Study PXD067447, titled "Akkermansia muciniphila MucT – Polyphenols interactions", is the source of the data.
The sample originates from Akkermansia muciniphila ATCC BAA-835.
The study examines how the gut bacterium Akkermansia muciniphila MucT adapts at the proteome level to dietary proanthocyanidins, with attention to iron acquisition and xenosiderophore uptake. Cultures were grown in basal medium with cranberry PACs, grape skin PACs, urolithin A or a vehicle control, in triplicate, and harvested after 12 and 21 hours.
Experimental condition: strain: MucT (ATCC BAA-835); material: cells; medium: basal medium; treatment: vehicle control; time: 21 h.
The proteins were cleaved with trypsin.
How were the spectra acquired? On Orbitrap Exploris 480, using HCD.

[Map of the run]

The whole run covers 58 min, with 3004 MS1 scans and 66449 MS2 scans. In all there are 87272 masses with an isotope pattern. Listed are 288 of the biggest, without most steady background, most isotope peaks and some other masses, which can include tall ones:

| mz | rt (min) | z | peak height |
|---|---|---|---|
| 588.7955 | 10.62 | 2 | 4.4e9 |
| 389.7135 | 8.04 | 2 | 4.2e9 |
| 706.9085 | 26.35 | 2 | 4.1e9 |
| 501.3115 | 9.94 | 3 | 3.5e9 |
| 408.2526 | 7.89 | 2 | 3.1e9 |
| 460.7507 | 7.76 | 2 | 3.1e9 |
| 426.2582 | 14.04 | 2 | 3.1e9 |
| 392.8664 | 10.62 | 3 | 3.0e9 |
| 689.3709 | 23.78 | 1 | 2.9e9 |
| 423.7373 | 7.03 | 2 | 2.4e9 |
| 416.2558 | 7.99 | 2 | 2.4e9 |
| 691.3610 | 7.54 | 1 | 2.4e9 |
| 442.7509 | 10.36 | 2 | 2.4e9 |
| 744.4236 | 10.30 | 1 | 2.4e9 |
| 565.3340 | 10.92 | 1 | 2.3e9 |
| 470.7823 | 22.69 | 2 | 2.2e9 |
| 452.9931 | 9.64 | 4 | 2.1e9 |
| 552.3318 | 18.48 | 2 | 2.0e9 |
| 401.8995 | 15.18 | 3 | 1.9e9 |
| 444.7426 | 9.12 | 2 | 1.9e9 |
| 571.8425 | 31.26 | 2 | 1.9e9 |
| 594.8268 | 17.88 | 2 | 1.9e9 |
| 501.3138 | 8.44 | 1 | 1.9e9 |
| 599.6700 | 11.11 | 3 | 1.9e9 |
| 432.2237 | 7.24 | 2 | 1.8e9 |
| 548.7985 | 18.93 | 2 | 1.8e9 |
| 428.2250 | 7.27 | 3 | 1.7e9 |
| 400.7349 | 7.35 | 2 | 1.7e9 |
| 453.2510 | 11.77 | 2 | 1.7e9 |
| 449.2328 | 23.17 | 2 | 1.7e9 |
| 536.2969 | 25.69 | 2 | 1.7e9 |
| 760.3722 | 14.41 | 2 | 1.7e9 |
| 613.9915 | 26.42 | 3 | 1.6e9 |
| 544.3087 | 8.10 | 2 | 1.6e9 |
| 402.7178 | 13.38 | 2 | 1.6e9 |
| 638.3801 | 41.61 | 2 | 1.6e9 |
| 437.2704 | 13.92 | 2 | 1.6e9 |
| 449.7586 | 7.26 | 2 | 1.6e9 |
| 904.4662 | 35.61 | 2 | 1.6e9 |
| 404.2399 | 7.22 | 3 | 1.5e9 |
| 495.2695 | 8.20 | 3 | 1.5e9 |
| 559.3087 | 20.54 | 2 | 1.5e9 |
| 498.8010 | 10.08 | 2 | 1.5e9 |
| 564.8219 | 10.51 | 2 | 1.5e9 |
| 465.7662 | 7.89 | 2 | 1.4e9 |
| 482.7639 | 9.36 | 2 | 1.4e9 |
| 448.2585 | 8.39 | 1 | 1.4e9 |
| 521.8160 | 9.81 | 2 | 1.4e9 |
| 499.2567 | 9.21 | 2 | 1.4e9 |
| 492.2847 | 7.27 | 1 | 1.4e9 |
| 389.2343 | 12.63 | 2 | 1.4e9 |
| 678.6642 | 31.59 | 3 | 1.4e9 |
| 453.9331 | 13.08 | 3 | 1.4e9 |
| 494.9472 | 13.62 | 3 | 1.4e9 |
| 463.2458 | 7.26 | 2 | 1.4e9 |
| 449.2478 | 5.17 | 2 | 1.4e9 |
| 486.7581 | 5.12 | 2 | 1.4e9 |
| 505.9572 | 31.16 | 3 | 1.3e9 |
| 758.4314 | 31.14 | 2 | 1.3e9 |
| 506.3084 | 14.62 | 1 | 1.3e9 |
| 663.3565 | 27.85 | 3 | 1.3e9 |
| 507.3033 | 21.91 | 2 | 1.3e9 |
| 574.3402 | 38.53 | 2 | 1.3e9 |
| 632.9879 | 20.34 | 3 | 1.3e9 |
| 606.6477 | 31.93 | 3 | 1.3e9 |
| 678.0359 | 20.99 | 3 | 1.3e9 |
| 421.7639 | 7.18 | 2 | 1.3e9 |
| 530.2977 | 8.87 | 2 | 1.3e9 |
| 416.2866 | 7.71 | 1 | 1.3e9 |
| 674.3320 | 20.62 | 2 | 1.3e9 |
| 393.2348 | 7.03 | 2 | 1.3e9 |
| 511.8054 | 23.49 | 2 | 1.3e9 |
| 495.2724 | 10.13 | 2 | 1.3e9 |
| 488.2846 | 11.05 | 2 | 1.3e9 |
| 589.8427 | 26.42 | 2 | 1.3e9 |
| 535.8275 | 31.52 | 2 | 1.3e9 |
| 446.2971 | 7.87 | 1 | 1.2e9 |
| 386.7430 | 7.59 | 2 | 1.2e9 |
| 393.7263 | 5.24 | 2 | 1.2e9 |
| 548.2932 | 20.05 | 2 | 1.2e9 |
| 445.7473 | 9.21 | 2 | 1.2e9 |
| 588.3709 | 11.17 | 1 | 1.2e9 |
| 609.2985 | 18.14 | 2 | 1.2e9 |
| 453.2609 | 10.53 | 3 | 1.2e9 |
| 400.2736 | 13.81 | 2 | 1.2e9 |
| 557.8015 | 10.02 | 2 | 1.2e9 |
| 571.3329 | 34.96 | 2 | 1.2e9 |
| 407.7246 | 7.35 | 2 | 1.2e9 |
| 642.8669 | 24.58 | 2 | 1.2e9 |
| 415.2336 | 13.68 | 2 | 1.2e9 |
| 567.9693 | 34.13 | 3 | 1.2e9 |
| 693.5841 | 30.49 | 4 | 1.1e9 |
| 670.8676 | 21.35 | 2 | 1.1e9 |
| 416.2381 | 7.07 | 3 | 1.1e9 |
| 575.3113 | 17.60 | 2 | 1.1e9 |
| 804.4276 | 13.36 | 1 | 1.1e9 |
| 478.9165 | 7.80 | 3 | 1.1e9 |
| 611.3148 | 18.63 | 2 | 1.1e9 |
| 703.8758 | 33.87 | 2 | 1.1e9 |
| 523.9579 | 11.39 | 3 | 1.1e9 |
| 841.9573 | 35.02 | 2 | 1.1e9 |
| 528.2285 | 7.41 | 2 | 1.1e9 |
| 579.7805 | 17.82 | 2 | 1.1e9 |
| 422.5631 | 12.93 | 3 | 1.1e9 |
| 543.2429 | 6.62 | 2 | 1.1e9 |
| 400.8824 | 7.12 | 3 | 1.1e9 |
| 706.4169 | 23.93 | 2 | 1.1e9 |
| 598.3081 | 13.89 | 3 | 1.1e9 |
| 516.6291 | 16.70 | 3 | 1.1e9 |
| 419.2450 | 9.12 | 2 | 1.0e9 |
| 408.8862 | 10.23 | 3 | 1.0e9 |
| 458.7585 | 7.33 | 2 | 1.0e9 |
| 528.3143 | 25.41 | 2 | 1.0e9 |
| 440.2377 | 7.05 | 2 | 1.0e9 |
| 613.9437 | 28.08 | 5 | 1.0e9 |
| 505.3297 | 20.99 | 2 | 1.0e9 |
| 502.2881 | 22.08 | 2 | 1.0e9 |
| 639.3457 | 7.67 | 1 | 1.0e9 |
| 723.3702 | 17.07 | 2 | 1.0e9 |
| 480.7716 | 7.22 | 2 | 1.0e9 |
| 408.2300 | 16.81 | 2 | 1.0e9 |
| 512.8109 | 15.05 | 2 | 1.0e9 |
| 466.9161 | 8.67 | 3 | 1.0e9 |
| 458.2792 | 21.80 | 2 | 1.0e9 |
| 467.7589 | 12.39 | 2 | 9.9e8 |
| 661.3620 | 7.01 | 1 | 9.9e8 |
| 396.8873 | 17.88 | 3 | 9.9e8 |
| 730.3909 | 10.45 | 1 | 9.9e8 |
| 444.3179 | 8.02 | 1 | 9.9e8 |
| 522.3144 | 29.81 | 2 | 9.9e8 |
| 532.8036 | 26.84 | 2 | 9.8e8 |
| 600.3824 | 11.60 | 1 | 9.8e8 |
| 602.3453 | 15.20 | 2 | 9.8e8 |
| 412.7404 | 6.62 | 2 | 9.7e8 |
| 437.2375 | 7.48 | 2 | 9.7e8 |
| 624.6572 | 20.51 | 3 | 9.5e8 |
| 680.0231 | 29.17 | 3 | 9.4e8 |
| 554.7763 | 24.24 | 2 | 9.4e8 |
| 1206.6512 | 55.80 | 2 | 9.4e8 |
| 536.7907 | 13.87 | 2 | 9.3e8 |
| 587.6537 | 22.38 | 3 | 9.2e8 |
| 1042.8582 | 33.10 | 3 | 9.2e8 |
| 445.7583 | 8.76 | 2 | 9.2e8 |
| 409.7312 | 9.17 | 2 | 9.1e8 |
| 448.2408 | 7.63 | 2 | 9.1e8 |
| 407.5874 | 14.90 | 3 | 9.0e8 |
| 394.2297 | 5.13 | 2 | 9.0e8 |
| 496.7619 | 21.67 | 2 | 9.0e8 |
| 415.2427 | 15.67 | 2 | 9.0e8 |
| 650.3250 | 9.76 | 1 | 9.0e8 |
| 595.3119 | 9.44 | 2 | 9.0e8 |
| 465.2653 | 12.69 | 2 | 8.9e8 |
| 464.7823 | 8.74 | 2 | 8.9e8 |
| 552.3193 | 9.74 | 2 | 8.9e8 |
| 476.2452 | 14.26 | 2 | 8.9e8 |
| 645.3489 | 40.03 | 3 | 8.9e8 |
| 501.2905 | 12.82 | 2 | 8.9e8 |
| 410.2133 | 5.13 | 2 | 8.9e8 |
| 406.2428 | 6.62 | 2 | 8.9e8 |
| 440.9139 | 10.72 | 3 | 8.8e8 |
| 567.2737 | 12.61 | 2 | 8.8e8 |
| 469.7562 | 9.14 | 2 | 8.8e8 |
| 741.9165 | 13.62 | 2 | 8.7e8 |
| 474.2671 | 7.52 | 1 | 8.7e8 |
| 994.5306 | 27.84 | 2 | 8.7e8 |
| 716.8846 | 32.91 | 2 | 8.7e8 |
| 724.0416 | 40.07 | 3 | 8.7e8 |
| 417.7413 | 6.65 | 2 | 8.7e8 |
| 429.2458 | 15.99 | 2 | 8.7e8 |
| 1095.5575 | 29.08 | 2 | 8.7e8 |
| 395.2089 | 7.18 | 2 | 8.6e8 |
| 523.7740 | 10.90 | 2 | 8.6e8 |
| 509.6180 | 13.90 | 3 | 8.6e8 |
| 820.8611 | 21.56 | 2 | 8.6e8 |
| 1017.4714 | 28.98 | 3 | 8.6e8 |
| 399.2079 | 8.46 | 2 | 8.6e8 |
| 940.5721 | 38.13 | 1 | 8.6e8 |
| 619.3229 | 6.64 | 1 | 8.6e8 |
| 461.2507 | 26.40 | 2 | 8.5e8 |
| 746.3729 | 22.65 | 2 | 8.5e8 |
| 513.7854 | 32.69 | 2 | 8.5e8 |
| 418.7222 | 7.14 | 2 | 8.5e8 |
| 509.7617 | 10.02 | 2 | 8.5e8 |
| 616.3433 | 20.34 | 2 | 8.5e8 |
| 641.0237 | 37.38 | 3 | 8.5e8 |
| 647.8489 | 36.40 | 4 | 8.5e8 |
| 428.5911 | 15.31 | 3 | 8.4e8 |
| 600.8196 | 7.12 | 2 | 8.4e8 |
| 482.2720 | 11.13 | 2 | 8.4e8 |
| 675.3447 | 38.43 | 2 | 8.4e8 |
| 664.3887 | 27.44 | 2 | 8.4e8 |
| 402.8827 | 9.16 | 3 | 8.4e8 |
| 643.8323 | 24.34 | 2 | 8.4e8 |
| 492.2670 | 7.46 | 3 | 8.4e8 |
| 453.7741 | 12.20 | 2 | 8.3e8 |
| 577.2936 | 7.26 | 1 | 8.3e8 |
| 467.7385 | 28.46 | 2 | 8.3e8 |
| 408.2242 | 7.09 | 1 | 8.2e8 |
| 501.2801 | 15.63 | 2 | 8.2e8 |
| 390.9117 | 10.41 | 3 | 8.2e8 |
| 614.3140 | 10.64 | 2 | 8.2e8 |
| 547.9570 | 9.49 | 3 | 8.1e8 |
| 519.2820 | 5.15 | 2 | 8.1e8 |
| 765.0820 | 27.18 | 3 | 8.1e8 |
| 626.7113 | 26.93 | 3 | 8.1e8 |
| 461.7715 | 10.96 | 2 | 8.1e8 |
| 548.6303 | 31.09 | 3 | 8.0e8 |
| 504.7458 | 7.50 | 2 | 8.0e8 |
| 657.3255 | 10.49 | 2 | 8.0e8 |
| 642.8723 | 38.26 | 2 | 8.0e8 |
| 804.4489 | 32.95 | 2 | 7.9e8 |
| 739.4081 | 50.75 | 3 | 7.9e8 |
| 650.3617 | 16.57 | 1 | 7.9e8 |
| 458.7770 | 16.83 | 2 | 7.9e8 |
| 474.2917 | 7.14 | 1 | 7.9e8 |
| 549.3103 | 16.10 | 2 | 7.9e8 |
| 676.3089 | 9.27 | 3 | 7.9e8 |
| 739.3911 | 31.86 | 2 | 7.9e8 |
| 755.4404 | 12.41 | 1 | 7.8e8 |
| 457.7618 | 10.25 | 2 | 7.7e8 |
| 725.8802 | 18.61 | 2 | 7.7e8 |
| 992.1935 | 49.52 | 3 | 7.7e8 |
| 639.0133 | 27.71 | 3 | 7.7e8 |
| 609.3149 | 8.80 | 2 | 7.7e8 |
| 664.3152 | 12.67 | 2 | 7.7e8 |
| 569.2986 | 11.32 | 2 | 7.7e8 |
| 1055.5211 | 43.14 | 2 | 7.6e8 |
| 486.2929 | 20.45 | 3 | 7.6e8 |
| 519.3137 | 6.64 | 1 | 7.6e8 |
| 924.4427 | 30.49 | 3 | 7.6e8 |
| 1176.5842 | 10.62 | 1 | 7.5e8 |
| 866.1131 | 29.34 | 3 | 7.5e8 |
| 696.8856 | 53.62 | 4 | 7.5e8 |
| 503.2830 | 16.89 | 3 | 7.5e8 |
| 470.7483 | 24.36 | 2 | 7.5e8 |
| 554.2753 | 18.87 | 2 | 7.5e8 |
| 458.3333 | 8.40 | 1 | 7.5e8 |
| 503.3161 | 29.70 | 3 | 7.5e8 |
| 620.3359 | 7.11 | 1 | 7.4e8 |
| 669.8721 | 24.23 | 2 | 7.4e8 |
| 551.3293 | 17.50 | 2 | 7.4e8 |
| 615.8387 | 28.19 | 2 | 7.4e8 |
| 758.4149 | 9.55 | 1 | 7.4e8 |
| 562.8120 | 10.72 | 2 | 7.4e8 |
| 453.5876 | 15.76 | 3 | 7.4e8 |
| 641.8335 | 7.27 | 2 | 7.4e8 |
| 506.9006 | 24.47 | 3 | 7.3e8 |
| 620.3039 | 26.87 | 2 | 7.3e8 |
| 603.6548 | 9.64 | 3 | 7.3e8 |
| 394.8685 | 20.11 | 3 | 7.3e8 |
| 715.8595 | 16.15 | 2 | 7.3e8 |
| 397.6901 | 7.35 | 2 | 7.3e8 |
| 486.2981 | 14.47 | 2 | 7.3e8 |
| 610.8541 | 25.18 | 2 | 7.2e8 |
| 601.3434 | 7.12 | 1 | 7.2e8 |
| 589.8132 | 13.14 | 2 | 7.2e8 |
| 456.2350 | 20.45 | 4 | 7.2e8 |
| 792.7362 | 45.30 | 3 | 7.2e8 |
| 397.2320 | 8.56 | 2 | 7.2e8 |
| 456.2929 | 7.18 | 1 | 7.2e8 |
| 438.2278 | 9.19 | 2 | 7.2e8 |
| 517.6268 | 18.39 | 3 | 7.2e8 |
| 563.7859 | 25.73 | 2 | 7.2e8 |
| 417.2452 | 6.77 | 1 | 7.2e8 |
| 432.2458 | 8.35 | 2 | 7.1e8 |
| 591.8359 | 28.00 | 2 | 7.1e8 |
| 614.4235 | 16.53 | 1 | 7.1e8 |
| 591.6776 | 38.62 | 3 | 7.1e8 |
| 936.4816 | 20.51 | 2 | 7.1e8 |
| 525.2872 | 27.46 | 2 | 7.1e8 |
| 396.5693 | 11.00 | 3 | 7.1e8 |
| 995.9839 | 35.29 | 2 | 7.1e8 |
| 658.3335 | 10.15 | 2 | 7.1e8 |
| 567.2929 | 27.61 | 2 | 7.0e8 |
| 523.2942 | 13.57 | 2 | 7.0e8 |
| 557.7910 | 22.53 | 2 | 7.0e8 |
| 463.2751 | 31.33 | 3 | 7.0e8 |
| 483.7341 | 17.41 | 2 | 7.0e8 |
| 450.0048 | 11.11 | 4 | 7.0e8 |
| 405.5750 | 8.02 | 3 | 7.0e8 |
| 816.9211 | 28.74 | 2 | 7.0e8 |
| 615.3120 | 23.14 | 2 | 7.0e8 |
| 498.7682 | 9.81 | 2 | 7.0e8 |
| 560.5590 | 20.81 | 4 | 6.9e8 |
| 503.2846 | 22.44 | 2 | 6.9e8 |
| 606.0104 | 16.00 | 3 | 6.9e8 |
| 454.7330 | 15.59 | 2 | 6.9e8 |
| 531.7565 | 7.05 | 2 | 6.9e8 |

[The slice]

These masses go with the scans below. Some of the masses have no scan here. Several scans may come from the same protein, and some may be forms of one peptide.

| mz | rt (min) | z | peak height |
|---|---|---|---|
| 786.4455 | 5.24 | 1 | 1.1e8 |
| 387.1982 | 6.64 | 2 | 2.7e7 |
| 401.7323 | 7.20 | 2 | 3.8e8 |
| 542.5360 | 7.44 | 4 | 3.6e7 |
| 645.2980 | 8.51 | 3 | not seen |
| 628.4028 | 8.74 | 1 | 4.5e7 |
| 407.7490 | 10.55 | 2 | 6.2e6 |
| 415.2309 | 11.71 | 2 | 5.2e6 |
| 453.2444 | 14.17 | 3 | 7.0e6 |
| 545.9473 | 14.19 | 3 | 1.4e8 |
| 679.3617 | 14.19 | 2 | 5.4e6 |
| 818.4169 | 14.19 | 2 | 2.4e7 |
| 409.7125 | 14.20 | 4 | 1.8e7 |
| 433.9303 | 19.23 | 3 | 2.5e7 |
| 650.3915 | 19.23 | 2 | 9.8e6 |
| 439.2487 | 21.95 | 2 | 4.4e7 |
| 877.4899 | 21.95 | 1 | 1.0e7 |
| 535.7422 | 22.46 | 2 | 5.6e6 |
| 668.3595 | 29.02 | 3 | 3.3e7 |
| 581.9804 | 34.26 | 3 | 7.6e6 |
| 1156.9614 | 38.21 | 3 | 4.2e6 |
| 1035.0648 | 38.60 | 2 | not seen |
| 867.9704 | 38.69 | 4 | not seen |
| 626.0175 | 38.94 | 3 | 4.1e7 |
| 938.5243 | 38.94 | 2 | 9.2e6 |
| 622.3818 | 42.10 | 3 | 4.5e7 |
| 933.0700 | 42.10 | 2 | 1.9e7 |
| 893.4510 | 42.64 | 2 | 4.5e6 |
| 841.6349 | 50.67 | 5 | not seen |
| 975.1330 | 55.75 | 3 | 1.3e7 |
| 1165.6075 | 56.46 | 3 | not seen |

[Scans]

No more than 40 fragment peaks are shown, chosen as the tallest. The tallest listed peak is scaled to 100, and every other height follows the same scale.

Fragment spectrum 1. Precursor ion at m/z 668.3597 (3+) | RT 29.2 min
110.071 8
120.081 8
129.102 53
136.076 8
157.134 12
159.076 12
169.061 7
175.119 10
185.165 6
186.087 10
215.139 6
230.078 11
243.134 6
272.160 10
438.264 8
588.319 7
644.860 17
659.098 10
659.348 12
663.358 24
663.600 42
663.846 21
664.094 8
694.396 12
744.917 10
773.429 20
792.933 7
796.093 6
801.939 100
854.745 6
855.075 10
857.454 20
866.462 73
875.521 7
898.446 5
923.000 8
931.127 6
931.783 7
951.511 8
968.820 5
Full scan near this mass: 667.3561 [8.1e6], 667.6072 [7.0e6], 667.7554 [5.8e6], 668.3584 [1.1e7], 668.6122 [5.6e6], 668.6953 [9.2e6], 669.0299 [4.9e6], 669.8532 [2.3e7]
Ranking:
- TGLEGGTVIQGDAVQFVRR: 99%
Fragment annotation:
ion	m/z
F immonium	120.081
b2	159.076
y1	175.119
int(QG)	186.087
int(LE-CO)	215.139
int(LE)	243.134
b3	272.160
y7++	438.264
y10++	588.319
y11++	644.860
y12++	694.396
y13++	744.917
y14++	773.429
y15-H2O++	792.933
y15++	801.939
y16-H2O++	857.454
y16++	866.462
y7	875.521
y17++	923.000
y18++	951.511

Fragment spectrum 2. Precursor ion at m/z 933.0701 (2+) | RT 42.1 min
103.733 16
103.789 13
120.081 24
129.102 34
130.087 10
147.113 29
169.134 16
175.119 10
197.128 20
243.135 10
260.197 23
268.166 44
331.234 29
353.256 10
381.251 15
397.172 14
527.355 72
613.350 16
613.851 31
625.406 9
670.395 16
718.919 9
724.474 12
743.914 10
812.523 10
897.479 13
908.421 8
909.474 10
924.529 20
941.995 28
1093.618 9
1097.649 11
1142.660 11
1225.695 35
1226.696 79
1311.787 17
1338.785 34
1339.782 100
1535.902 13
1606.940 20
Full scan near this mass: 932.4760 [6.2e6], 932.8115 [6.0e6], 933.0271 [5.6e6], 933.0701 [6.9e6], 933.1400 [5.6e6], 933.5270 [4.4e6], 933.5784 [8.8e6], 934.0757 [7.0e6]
Ranking:
- LEIIRVPGAFEIPVAIK: 99%
Fragment annotation:
ion	m/z
F immonium	120.081
y1-H2O	129.102
y1-NH3	130.087
y1	147.113
b2	243.135
y2	260.197
int(PVA)	268.166
y3	331.234
int(IPVA)	381.251
y5	527.355
b11++	613.350
b5	625.406
b6	724.474
b11	1225.695
b12	1338.785

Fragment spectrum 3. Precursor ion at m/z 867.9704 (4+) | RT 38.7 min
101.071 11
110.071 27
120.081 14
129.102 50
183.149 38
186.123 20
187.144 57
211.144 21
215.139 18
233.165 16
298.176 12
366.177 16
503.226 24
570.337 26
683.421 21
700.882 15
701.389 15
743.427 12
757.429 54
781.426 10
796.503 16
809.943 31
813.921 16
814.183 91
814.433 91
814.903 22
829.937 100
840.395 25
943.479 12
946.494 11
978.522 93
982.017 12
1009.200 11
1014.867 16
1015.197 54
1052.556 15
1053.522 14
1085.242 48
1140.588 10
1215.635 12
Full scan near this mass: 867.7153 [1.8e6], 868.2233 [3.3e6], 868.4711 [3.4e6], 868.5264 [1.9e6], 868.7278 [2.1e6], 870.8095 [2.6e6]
Ranking:
- IFGENKVQEGLGKIPSLPPDTEWHLIGPLQR: 55%
- VFGENKVQEALGKIPSLPPDTEWHLIGPLQR: 5%
- something unlisted: 40%
Fragment annotation for the leading candidate:
ion	m/z
Q immonium	101.071
H immonium	110.071
F immonium	120.081
a2	233.165
int(IPS)	298.176
y5	570.337
y6	683.421
b13++	700.882
b13++ iso1	701.389
b14++	757.429
y7	796.503
y14++	829.937
y17++	978.522
b11	1215.635

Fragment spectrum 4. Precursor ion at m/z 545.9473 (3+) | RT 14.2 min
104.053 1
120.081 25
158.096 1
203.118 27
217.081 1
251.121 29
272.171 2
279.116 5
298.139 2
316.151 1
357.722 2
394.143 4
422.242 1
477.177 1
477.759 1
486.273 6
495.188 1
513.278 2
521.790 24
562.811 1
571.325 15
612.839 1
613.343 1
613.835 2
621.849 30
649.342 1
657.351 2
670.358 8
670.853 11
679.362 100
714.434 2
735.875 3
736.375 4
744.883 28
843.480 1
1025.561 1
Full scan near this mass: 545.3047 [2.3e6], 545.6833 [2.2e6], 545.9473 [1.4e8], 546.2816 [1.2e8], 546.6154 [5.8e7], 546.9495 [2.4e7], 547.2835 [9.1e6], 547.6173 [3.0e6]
Ranking:
- FMDTVAQETGKRPR: 99%
Fragment annotation:
ion	m/z
M immonium	104.053
F immonium	120.081
int(DT)	217.081
a2	251.121
y2	272.171
b2	279.116
int(DTV-H2O)	298.139
int(DTV)	316.151
y6++	357.722
b3	394.143
y7++	422.242
b4-H2O	477.177
y8-NH3++	477.759
y8++	486.273
b4	495.188
y9-NH3++	513.278
y9++	521.790
y10-NH3++	562.811
y10++	571.325
y11-H2O++	612.839
y11-H2O++ iso1	613.343
y11++	621.849
y12-H2O++	670.358
y12-NH3++	670.853
y12++	679.362
y6	714.434
y13-H2O++	735.875
y13-NH3++	736.375
y13++	744.883
y7	843.480

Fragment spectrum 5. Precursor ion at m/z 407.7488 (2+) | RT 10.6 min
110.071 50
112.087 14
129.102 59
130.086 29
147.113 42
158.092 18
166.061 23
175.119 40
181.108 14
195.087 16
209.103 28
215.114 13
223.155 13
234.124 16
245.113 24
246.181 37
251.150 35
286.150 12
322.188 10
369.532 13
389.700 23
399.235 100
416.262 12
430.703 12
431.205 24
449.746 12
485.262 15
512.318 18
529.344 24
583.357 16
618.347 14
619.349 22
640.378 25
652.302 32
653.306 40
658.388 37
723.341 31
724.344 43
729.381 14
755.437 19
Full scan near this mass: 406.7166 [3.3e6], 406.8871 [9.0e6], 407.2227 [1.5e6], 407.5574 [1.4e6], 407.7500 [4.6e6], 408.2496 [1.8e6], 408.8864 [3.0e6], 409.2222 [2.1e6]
Ranking:
- RELLAGR: 99%
Fragment annotation:
ion	m/z
R-NH3 immonium	112.087
y1-NH3	158.092
y1	175.119
y2-NH3	215.114
b2	286.150
b3	399.235
y4	416.262
b4	512.318
y5	529.344
b5	583.357
b6	640.378
y6	658.388

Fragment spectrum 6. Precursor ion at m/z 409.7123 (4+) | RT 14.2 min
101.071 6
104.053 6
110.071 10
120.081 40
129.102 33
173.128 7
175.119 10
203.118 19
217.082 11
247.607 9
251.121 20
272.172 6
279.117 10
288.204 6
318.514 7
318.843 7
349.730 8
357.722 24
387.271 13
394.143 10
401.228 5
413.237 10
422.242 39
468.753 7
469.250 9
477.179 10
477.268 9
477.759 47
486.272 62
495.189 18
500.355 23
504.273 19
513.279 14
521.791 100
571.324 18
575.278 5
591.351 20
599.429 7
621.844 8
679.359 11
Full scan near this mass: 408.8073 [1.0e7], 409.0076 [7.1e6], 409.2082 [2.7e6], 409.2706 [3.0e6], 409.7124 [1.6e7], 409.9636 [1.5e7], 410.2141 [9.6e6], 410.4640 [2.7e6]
Same neutral mass as scan 4, in a different charge state and at about the same time. Shared peaks include scan 4's y2, y6++, y7++, y8++, y9++, y10++, y11++ and y12++.
Ranking:
- FMDTVAQETGKRPR: 99%
Fragment annotation:
ion	m/z
Q immonium	101.071
M immonium	104.053
F immonium	120.081
y1	175.119
int(DT)	217.082
a2	251.121
y2	272.172
b2	279.117
y6++	357.722
b3	394.143
y7-H2O++	413.237
y7++	422.242
b4-H2O	477.179
y8-H2O++	477.268
y8-NH3++	477.759
y8++	486.272
b4	495.189
y9-NH3++	513.279
y9++	521.791
y10++	571.324
y11++	621.844
y12++	679.359

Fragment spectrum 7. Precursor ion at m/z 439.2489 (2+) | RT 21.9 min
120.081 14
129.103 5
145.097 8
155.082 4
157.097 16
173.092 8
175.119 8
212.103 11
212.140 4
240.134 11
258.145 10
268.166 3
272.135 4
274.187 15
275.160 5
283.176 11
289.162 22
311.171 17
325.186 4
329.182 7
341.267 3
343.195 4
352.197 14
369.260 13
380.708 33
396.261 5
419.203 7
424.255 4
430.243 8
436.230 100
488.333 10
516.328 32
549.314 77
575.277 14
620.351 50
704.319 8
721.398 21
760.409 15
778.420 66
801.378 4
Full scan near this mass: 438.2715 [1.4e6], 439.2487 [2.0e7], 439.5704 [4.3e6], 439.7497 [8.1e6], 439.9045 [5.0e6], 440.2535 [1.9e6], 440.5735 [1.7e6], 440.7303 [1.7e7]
Ranking:
- VGTAIFGGR: 99%
Fragment annotation:
ion	m/z
F immonium	120.081
a2	129.103
int(TA-CO)	145.097
int(TA-H2O)	155.082
b2	157.097
int(TA)	173.092
y1	175.119
b3-H2O	240.134
b3	258.145
y3-NH3	272.135
y5++	275.160
y3	289.162
b4-H2O	311.171
b4	329.182
int(GTAI)	343.195
y7-H2O++	352.197
y8-H2O++	380.708
y4-NH3	419.203
b5-H2O	424.255
parent-H2O++	430.243
y4	436.230
y5	549.314
y6	620.351
y7	721.398
y8-H2O	760.409
y8	778.420
Another precursor seems to contribute: RIVFPEGEDVR (3+, m/z 439.57): y2 274.187, b3 369.260, b4 516.328, y5 575.277, y6 704.319, y7 801.378

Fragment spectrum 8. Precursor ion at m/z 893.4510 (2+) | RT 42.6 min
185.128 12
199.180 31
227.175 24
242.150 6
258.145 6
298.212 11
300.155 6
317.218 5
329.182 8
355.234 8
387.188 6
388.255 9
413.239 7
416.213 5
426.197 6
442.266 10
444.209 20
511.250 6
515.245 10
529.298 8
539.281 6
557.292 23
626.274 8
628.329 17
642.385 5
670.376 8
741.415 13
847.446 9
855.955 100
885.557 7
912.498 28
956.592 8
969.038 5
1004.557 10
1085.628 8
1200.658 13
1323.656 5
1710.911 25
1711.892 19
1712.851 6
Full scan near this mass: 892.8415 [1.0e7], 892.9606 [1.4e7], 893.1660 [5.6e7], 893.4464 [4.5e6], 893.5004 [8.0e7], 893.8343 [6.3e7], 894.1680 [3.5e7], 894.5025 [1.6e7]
Ranking: no reliable match
Some peaks fit a peptide that may have been co-isolated: ILADSGIAIIPADNLDEAAQKAVAAVK (3+, m/z 893.17): b2 227.175, b3 298.212, y3 317.218, y4 388.255, b4 413.239, b6 557.292, b7 670.376, b8 741.415, y9 885.557, y10 956.592, y11 1085.628, y12 1200.658, y17 1710.911

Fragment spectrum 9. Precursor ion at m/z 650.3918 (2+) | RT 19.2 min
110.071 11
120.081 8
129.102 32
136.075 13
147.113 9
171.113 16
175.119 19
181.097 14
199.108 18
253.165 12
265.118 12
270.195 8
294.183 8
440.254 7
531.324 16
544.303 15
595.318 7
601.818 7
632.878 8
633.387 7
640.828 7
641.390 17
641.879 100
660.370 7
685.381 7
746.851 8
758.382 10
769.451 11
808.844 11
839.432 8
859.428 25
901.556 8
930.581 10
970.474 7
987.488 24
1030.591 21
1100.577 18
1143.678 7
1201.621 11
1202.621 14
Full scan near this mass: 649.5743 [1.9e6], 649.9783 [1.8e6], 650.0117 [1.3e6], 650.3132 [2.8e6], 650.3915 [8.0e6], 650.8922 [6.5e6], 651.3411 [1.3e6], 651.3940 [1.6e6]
Ranking:
- LRELKEVLSGR: 99%
Fragment annotation:
ion	m/z
y1	175.119
b2-NH3	253.165
b2	270.195
y5	531.324
parent-H2O++	641.390
parent-NH3++	641.879
y6	660.370
b6	769.451
y8	901.556
y9	1030.591

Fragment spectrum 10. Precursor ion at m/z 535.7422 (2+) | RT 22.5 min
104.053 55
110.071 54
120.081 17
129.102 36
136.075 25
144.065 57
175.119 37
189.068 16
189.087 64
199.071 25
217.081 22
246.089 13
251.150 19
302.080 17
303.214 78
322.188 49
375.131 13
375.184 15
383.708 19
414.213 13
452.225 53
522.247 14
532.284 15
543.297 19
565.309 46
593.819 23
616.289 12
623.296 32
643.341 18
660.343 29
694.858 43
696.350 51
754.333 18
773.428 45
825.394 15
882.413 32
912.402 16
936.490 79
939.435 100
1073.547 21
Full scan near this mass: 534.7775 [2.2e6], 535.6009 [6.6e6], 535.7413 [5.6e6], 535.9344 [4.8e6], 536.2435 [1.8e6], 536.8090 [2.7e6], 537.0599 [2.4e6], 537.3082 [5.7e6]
Ranking:
- MGGEMLGGYR: 99%
Fragment annotation:
ion	m/z
M immonium	104.053
Y immonium	136.075
y1	175.119
b2	189.068
b3	246.089
b4	375.131
y4	452.225
y5	565.309
y6	696.350
y7	825.394
y8	882.413
y9	939.435
Another precursor seems to contribute: DTCVLHYIQNDKR (3+, m/z 535.60): b2 217.081, y2 303.214, y4 532.284, y5 660.343, y6 773.428, y7 936.490, y8 1073.547

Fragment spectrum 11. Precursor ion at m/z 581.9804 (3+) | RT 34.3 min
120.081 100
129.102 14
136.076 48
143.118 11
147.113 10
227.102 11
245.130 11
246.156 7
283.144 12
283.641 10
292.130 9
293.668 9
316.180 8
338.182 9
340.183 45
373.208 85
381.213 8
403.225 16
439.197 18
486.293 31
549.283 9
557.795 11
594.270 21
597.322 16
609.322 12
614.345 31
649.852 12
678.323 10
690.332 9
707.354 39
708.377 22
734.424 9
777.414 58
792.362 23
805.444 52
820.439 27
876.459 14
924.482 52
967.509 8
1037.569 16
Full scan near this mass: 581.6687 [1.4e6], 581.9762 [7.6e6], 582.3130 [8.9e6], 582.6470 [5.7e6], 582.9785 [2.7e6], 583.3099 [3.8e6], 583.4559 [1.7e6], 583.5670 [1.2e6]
Ranking:
- YGKNMLLFYQLPEK: 90%
Fragment annotation:
ion	m/z
F immonium	120.081
y1-H2O	129.102
Y immonium	136.076
y1	147.113
int(PE)	227.102
int(ML)	245.130
int(YQ)	292.130
y3	373.208
int(FYQ)	439.197
y4	486.293
b5	594.270
y5-NH3	597.322
y5	614.345
b6-NH3	690.332
b6	707.354
y6	777.414
b7	820.439
y7	924.482
b8	967.509
y8	1037.569
Another precursor seems to contribute: IHSPNENFPVDLFSK (3+, m/z 581.96): b3 338.182, y3 381.213, y5 609.322, b6 678.323, b7 792.362, y7 805.444

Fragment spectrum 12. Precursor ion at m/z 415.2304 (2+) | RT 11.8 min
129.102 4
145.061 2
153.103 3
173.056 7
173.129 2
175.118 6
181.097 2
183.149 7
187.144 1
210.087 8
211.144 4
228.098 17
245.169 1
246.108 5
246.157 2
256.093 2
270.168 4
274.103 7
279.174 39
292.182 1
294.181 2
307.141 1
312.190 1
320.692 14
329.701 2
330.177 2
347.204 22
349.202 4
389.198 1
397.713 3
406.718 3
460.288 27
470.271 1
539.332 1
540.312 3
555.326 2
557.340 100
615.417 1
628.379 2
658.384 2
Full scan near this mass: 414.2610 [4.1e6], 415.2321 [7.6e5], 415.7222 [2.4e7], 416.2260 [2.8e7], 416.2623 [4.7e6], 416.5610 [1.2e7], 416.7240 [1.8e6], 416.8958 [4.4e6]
Ranking:
- VGGLDAAAR: 25%
- something unlisted: 75%
Fragment annotation:
ion	m/z
a2	129.102
y1	175.118
y2	246.157
parent-NH3++	406.718
Another precursor seems to contribute: DGTPLTAR (2+, m/z 415.72): b2 173.056, b3 274.103, y3 347.204, y4 460.288, y5 557.340, y6 658.384

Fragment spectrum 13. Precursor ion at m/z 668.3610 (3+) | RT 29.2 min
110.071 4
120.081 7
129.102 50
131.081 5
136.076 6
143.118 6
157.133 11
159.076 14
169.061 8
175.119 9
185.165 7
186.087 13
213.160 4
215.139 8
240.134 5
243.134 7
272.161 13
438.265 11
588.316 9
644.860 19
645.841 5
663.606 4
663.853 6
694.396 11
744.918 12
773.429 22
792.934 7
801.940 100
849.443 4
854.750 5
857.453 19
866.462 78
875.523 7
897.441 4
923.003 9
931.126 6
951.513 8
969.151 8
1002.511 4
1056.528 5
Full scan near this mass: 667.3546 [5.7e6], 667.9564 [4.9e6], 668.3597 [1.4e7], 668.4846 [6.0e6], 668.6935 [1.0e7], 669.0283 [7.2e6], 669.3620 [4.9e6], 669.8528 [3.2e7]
The same precursor as scan 1 and at about the same time. Shared peaks include scan 1's y11++, y12++, y13++, y14++, y15++, y16++, y17++ and y18++.
Ranking:
- TGLEGGTVIQGDAVQFVRR: 99%
Fragment annotation:
ion	m/z
F immonium	120.081
a2	131.081
b2	159.076
y1	175.119
int(VI-CO)	185.165
int(QG)	186.087
int(VI)	213.160
int(LE-CO)	215.139
int(LE)	243.134
b3	272.161
y7++	438.265
y10++	588.316
y11++	644.860
y12++	694.396
y13++	744.918
y14++	773.429
y15-H2O++	792.934
y15++	801.940
y16-H2O++	857.453
y16++	866.462
y7	875.523
y17++	923.003
y18++	951.513

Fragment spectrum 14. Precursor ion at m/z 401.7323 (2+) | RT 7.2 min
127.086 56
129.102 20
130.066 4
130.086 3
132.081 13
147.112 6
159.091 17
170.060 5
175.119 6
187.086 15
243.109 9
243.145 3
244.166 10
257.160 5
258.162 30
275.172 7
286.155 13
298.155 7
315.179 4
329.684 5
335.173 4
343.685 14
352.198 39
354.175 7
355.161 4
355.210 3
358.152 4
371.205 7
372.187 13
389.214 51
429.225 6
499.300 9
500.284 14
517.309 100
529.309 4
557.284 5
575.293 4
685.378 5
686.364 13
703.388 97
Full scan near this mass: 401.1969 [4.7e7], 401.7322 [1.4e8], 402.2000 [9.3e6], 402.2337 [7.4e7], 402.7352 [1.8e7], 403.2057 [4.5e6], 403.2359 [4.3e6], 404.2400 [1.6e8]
Ranking: no confident match

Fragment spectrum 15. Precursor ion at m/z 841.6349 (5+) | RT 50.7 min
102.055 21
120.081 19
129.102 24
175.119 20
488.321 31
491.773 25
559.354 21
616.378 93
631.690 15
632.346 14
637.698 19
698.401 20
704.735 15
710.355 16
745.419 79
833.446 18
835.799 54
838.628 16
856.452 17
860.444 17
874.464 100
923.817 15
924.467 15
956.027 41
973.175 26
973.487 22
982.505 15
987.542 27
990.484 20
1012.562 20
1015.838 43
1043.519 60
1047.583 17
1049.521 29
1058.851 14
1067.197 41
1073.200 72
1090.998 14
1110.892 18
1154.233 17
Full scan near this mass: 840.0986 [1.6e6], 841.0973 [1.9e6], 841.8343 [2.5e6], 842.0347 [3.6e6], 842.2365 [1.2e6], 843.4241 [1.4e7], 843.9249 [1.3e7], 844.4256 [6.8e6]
Ranking:
- LRELKEVLSGRGGATLTELSMGMSHDFETAIEEGATLVR: 90%
Fragment annotation:
ion	m/z
E immonium	102.055
F immonium	120.081
y1	175.119
y4	488.321
y5	559.354
y6	616.378
b18+++	637.698
b13++	698.401
y7	745.419
y8-H2O	856.452
y8	874.464
b26+++	923.817
b18++	956.027
y9	987.542
b19++	1012.562
b28+++	1015.838
b20-NH3++	1047.583
b29+++	1049.521
b30+++	1073.200
y20++	1090.998
b31+++	1110.892

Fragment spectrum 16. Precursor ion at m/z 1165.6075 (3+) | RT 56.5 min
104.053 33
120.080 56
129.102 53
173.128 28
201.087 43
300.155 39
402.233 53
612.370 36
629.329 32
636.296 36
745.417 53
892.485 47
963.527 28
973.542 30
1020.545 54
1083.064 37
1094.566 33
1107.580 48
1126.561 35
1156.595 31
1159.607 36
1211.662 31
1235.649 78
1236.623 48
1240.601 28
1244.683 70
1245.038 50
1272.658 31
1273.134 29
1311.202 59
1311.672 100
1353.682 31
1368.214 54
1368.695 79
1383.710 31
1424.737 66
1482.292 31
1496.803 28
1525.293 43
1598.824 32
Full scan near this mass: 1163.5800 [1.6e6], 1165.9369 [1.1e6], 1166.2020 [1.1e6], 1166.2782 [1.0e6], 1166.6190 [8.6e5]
Ranking:
- EAVFSILNPLMDRADVLDLFAGSGAFGLEALSR: 90%
Fragment annotation:
ion	m/z
M immonium	104.053
F immonium	120.080
b2	201.087
b3	300.155
b6-H2O	629.329
y7	745.417
y8	892.485
y9	963.527
y10	1020.545
y21++	1083.064
y11	1107.580
parent-H2O+++	1159.607
y13	1235.649
y26++	1368.214
y27++	1424.737
b29++	1525.293

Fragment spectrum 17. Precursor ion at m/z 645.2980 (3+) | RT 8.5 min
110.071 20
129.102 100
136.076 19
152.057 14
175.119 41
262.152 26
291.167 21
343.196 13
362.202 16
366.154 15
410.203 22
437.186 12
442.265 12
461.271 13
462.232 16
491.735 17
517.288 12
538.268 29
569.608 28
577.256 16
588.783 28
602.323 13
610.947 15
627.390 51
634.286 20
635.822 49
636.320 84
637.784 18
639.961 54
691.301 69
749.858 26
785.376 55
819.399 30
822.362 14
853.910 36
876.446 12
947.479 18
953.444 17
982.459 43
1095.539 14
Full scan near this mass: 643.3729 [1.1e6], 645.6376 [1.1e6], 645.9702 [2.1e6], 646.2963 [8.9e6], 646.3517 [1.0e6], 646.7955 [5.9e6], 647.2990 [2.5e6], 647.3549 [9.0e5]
Ranking: none found

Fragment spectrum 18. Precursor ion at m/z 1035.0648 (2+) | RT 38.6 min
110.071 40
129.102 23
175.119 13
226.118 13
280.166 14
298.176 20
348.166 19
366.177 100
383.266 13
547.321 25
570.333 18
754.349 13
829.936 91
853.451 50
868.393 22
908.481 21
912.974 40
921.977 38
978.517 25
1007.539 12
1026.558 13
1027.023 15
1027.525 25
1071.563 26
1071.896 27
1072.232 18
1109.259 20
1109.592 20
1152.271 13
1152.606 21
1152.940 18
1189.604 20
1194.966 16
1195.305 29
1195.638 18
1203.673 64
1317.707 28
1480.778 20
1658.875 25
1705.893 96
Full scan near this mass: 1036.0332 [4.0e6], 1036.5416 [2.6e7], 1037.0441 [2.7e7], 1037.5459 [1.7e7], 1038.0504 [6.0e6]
Ranking:
- IPSLPPDTEWHLIGPLQR: 90%
Fragment annotation:
ion	m/z
H immonium	110.071
y1	175.119
b3-H2O	280.166
b3	298.176
y5	570.333
y14++	829.936
y17++	978.517
parent-NH3++	1026.558
y14	1658.875
Another precursor seems to contribute: DIHPQYNPVVFVDITTGR (2+, m/z 1036.04): b3 366.177, y5 547.321, b6 754.349, b7 868.393, y8 908.481, y11 1203.673, y12 1317.707, y13 1480.778, y15 1705.893

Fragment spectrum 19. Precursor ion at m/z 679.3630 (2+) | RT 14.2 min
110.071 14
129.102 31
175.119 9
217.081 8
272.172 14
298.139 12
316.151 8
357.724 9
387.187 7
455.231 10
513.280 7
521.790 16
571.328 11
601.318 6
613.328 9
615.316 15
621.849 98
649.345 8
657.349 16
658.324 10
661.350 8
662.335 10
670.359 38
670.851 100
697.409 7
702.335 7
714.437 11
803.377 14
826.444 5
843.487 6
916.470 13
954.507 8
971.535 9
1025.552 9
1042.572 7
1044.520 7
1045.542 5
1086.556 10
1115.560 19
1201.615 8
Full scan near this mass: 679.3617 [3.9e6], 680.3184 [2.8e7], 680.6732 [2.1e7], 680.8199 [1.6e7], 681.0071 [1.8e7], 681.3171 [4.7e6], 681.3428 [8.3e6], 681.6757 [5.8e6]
Relative to scan 4, this peptide measures about 278.11 Da lighter. The two peak together, so the shorter may have broken off the longer in the ion source. Shared peaks include scan 4's y2, y6, y6++, y7, y9++, y10++ and y11++. Shifted by that mass: scan 4's b4 to 217.081 (b2 here).
Ranking:
- DTVAQETGKRPR: 99%
Fragment annotation:
ion	m/z
y1	175.119
b2	217.081
y2	272.172
b3-H2O	298.139
b3	316.151
y6++	357.724
b4	387.187
y9-NH3++	513.280
y9++	521.790
y10++	571.328
y11-NH3++	613.328
y11++	621.849
parent-H2O++	670.359
parent-NH3++	670.851
y6-NH3	697.409
y6	714.437
y7-NH3	826.444
y7	843.487
y8-NH3	954.507
y8	971.535
y9-NH3	1025.552
y9	1042.572
b10	1086.556

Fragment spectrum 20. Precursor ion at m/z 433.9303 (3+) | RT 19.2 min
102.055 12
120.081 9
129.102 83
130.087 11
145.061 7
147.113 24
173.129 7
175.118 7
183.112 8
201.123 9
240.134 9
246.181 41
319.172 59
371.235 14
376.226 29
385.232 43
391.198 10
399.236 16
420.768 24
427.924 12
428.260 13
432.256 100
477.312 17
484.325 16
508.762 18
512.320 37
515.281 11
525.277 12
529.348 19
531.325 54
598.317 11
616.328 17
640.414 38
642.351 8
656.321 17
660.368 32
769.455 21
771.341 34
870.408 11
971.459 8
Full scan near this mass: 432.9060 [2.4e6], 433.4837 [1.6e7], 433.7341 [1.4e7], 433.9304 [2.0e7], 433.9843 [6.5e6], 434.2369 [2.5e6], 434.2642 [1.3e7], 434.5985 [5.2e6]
Same neutral mass as scan 9, at another charge and at about the same time. The peaks in common include scan 9's b6, y1, y5 and y6.
Ranking:
- LRELKEVLSGR: 99%
Fragment annotation:
ion	m/z
E immonium	102.055
int(SG)	145.061
int(LS-CO)	173.129
y1	175.118
int(LS-H2O)	183.112
int(LS)	201.123
y3	319.172
b6-H2O++	376.226
b6++	385.232
b3	399.236
parent-H2O+++	427.924
parent-H2O+++ iso1	428.260
y4	432.256
a4	484.325
b4	512.320
y5	531.325
b5	640.414
y6-H2O	642.351
y6	660.368
b6	769.455

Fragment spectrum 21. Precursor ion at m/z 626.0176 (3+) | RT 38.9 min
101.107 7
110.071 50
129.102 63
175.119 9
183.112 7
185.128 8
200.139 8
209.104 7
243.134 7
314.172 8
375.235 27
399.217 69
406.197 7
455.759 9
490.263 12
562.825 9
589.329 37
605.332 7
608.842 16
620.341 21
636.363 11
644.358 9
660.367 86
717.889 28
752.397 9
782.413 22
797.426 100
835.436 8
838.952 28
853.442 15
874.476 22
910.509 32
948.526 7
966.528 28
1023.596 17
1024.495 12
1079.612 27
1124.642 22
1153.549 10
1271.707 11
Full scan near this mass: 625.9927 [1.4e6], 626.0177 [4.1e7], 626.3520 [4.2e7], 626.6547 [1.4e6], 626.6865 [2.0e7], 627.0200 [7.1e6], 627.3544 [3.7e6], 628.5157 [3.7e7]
Ranking:
- KALEYFTLIHAVDSLR: 99%
Fragment annotation:
ion	m/z
a1	101.107
H immonium	110.071
y1	175.119
b2-NH3	183.112
int(AL)	185.128
b2	200.139
int(HA)	209.104
int(LE)	243.134
int(ALE)	314.172
y3	375.235
y7++	399.217
int(LEY)	406.197
y8++	455.759
y4	490.263
y10++	562.825
y5	589.329
b5	605.332
b10++	608.842
parent-NH3+++	620.341
y11++	636.363
b11++	644.358
y6	660.367
y12++	717.889
b6	752.397
y13++	782.413
y7	797.426
b7-H2O	835.436
y14++	838.952
b7	853.442
y15++	874.476
y8	910.509
b8-H2O	948.526
b8	966.528
y9	1023.596
b9	1079.612
y10	1124.642
y11	1271.707

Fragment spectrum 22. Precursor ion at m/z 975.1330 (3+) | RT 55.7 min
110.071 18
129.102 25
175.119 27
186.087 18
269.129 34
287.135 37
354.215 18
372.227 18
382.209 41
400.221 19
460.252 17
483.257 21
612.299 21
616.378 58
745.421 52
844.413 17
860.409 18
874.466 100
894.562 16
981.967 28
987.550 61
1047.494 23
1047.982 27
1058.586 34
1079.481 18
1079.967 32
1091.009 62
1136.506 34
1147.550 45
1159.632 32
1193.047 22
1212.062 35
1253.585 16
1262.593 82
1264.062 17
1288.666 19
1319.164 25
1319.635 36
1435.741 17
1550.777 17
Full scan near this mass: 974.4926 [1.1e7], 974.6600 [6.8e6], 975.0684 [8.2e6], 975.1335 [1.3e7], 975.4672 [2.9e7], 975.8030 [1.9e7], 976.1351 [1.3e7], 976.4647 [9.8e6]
Against scan 15, the neutral mass is about 1280.76 Da lighter. Shared peaks include scan 15's y1, y6, y7, y8, y9 and y20++.
Ranking:
- GGATLTELSMGMSHDFETAIEEGATLVR: 99%
Fragment annotation:
ion	m/z
H immonium	110.071
y1	175.119
b3	186.087
b4-H2O	269.129
b4	287.135
a5	372.227
b5-H2O	382.209
b5	400.221
b6-H2O	483.257
b7-H2O	612.299
y6	616.378
y7	745.421
y15++	844.413
y8	874.466
y18++	981.967
y9	987.550
y19++	1047.494
y10	1058.586
y20++	1091.009
y21++	1147.550
y11	1159.632
y22++	1212.062
y23-H2O++	1253.585
y23++	1262.593
y12	1288.666
y13	1435.741
y14	1550.777

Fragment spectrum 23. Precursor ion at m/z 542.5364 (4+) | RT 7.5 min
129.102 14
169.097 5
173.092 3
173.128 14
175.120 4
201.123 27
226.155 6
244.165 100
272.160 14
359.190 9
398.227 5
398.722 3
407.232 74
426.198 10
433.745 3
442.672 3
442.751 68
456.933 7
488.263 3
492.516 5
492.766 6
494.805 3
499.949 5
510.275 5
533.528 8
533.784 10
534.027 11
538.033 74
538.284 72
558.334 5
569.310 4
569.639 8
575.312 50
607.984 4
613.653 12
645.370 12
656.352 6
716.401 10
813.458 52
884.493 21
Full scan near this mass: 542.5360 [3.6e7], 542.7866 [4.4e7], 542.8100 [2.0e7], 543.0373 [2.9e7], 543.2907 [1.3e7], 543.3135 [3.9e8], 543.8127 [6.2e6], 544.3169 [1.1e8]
Ranking: not identified
Some peaks fit a peptide that may have been co-isolated: TVAPASASRPK (2+, m/z 542.81): b2 201.123, y2 244.165, b3 272.160, y5 558.334, y6 645.370, y7 716.401, y8 813.458, y9 884.493

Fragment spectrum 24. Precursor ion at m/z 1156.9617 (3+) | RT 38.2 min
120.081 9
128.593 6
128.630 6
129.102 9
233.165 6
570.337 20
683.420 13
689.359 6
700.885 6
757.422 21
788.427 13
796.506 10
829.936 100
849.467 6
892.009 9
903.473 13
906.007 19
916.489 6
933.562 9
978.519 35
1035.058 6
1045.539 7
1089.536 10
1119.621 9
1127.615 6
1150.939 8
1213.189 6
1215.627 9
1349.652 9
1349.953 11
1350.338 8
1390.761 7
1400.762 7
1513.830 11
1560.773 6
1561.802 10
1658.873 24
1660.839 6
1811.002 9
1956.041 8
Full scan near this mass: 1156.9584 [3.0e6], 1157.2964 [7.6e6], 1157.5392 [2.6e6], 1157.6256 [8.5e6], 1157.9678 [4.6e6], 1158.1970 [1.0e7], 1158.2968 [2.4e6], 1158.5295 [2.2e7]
Against scan 18, the neutral mass is about 1399.75 Da heavier. Shared peaks include scan 18's y5, y14, y14++ and y17++.
Ranking:
- IFGENKVQEGLGKIPSLPPDTEWHLIGPLQR: 99%
Fragment annotation:
ion	m/z
F immonium	120.081
a2	233.165
y5	570.337
y6	683.420
b6	689.359
b13++	700.885
b14++	757.422
b7	788.427
y7	796.506
y14++	829.936
b16++	849.467
b17++	906.007
b8	916.489
y8	933.562
y17++	978.519
y18++	1035.058
b9	1045.539
y9	1119.621
y20++	1127.615
parent-H2O+++	1150.939
b11	1215.627
y25++	1390.761
b13	1400.762
b14	1513.830
y13	1561.802
y14	1658.873
b17	1811.002
y17	1956.041

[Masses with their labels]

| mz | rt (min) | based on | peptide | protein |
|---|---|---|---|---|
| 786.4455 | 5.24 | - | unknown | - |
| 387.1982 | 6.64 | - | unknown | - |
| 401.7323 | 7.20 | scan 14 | unknown | - |
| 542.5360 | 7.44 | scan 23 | unknown | - |
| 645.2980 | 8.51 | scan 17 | unknown | - |
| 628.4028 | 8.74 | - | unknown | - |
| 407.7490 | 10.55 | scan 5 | RELLAGR | Methyltransferase (B2UNU3) |
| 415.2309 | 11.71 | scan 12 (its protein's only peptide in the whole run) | VGGLDAAAR (only a guess) | 5-formyltetrahydrofolate cyclo-ligase (B2UMM3), if the peptide is right (rests on one peptide) |
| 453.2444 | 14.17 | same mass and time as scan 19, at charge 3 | DTVAQETGKRPR | Pyridoxal phosphate homeostasis protein (B2UMM5) |
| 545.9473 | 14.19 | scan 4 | FMDTVAQETGKRPR | Pyridoxal phosphate homeostasis protein (B2UMM5) |
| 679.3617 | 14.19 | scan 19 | DTVAQETGKRPR | Pyridoxal phosphate homeostasis protein (B2UMM5) |
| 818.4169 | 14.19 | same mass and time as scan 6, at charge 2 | FMDTVAQETGKRPR | Pyridoxal phosphate homeostasis protein (B2UMM5) |
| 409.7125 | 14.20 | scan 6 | FMDTVAQETGKRPR | Pyridoxal phosphate homeostasis protein (B2UMM5) |
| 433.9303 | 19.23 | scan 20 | LRELKEVLSGR | Pyridoxal phosphate homeostasis protein (B2UMM5) |
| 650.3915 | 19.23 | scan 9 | LRELKEVLSGR | Pyridoxal phosphate homeostasis protein (B2UMM5) |
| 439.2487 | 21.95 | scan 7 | VGTAIFGGR | Pyridoxal phosphate homeostasis protein (B2UMM5) |
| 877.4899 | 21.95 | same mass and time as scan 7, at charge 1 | VGTAIFGGR | Pyridoxal phosphate homeostasis protein (B2UMM5) |
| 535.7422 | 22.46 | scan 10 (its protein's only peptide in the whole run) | MGGEMLGGYR | Uncharacterized protein (B2UL90) (rests on one peptide) |
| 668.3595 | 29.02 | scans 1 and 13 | TGLEGGTVIQGDAVQFVRR | Methyltransferase (B2UNU3) |
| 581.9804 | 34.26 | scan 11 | YGKNMLLFYQLPEK | Methyltransferase (B2UNU3) |
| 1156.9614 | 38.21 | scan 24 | IFGENKVQEGLGKIPSLPPDTEWHLIGPLQR | Pyridoxal phosphate homeostasis protein (B2UMM5) |
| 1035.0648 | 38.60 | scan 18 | IPSLPPDTEWHLIGPLQR | Pyridoxal phosphate homeostasis protein (B2UMM5) |
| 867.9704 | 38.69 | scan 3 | IFGENKVQEGLGKIPSLPPDTEWHLIGPLQR (uncertain) | Pyridoxal phosphate homeostasis protein (B2UMM5), if the peptide is right |
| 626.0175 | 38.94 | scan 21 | KALEYFTLIHAVDSLR | Pyridoxal phosphate homeostasis protein (B2UMM5) |
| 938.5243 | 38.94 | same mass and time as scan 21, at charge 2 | KALEYFTLIHAVDSLR | Pyridoxal phosphate homeostasis protein (B2UMM5) |
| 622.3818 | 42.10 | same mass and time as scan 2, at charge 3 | LEIIRVPGAFEIPVAIK | ribH |
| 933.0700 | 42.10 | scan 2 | LEIIRVPGAFEIPVAIK | ribH |
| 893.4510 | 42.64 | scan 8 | unknown | - |
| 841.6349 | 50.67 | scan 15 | LRELKEVLSGRGGATLTELSMGMSHDFETAIEEGATLVR | Pyridoxal phosphate homeostasis protein (B2UMM5) |
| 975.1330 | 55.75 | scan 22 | GGATLTELSMGMSHDFETAIEEGATLVR | Pyridoxal phosphate homeostasis protein (B2UMM5) |
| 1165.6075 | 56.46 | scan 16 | EAVFSILNPLMDRADVLDLFAGSGAFGLEALSR | Methyltransferase (B2UNU3) |

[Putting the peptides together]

- Scans 1, 5, 11, 13 and 16: 4 peptides of Methyltransferase (Amuc_0475, B2UNU3). These scans cover residues 29-61, 86-110 and 178-191 of its 191 residues.
- Scans 4, 6, 7, 9, 15, 18, 19, 20, 21, 22 and 24: 9 peptides of Pyridoxal phosphate homeostasis protein (Amuc_1763, B2UMM5). These scans cover residues 52-82, 87-102, 106-119 and 178-225 of its 231 residues. Scan 3 may belong here too.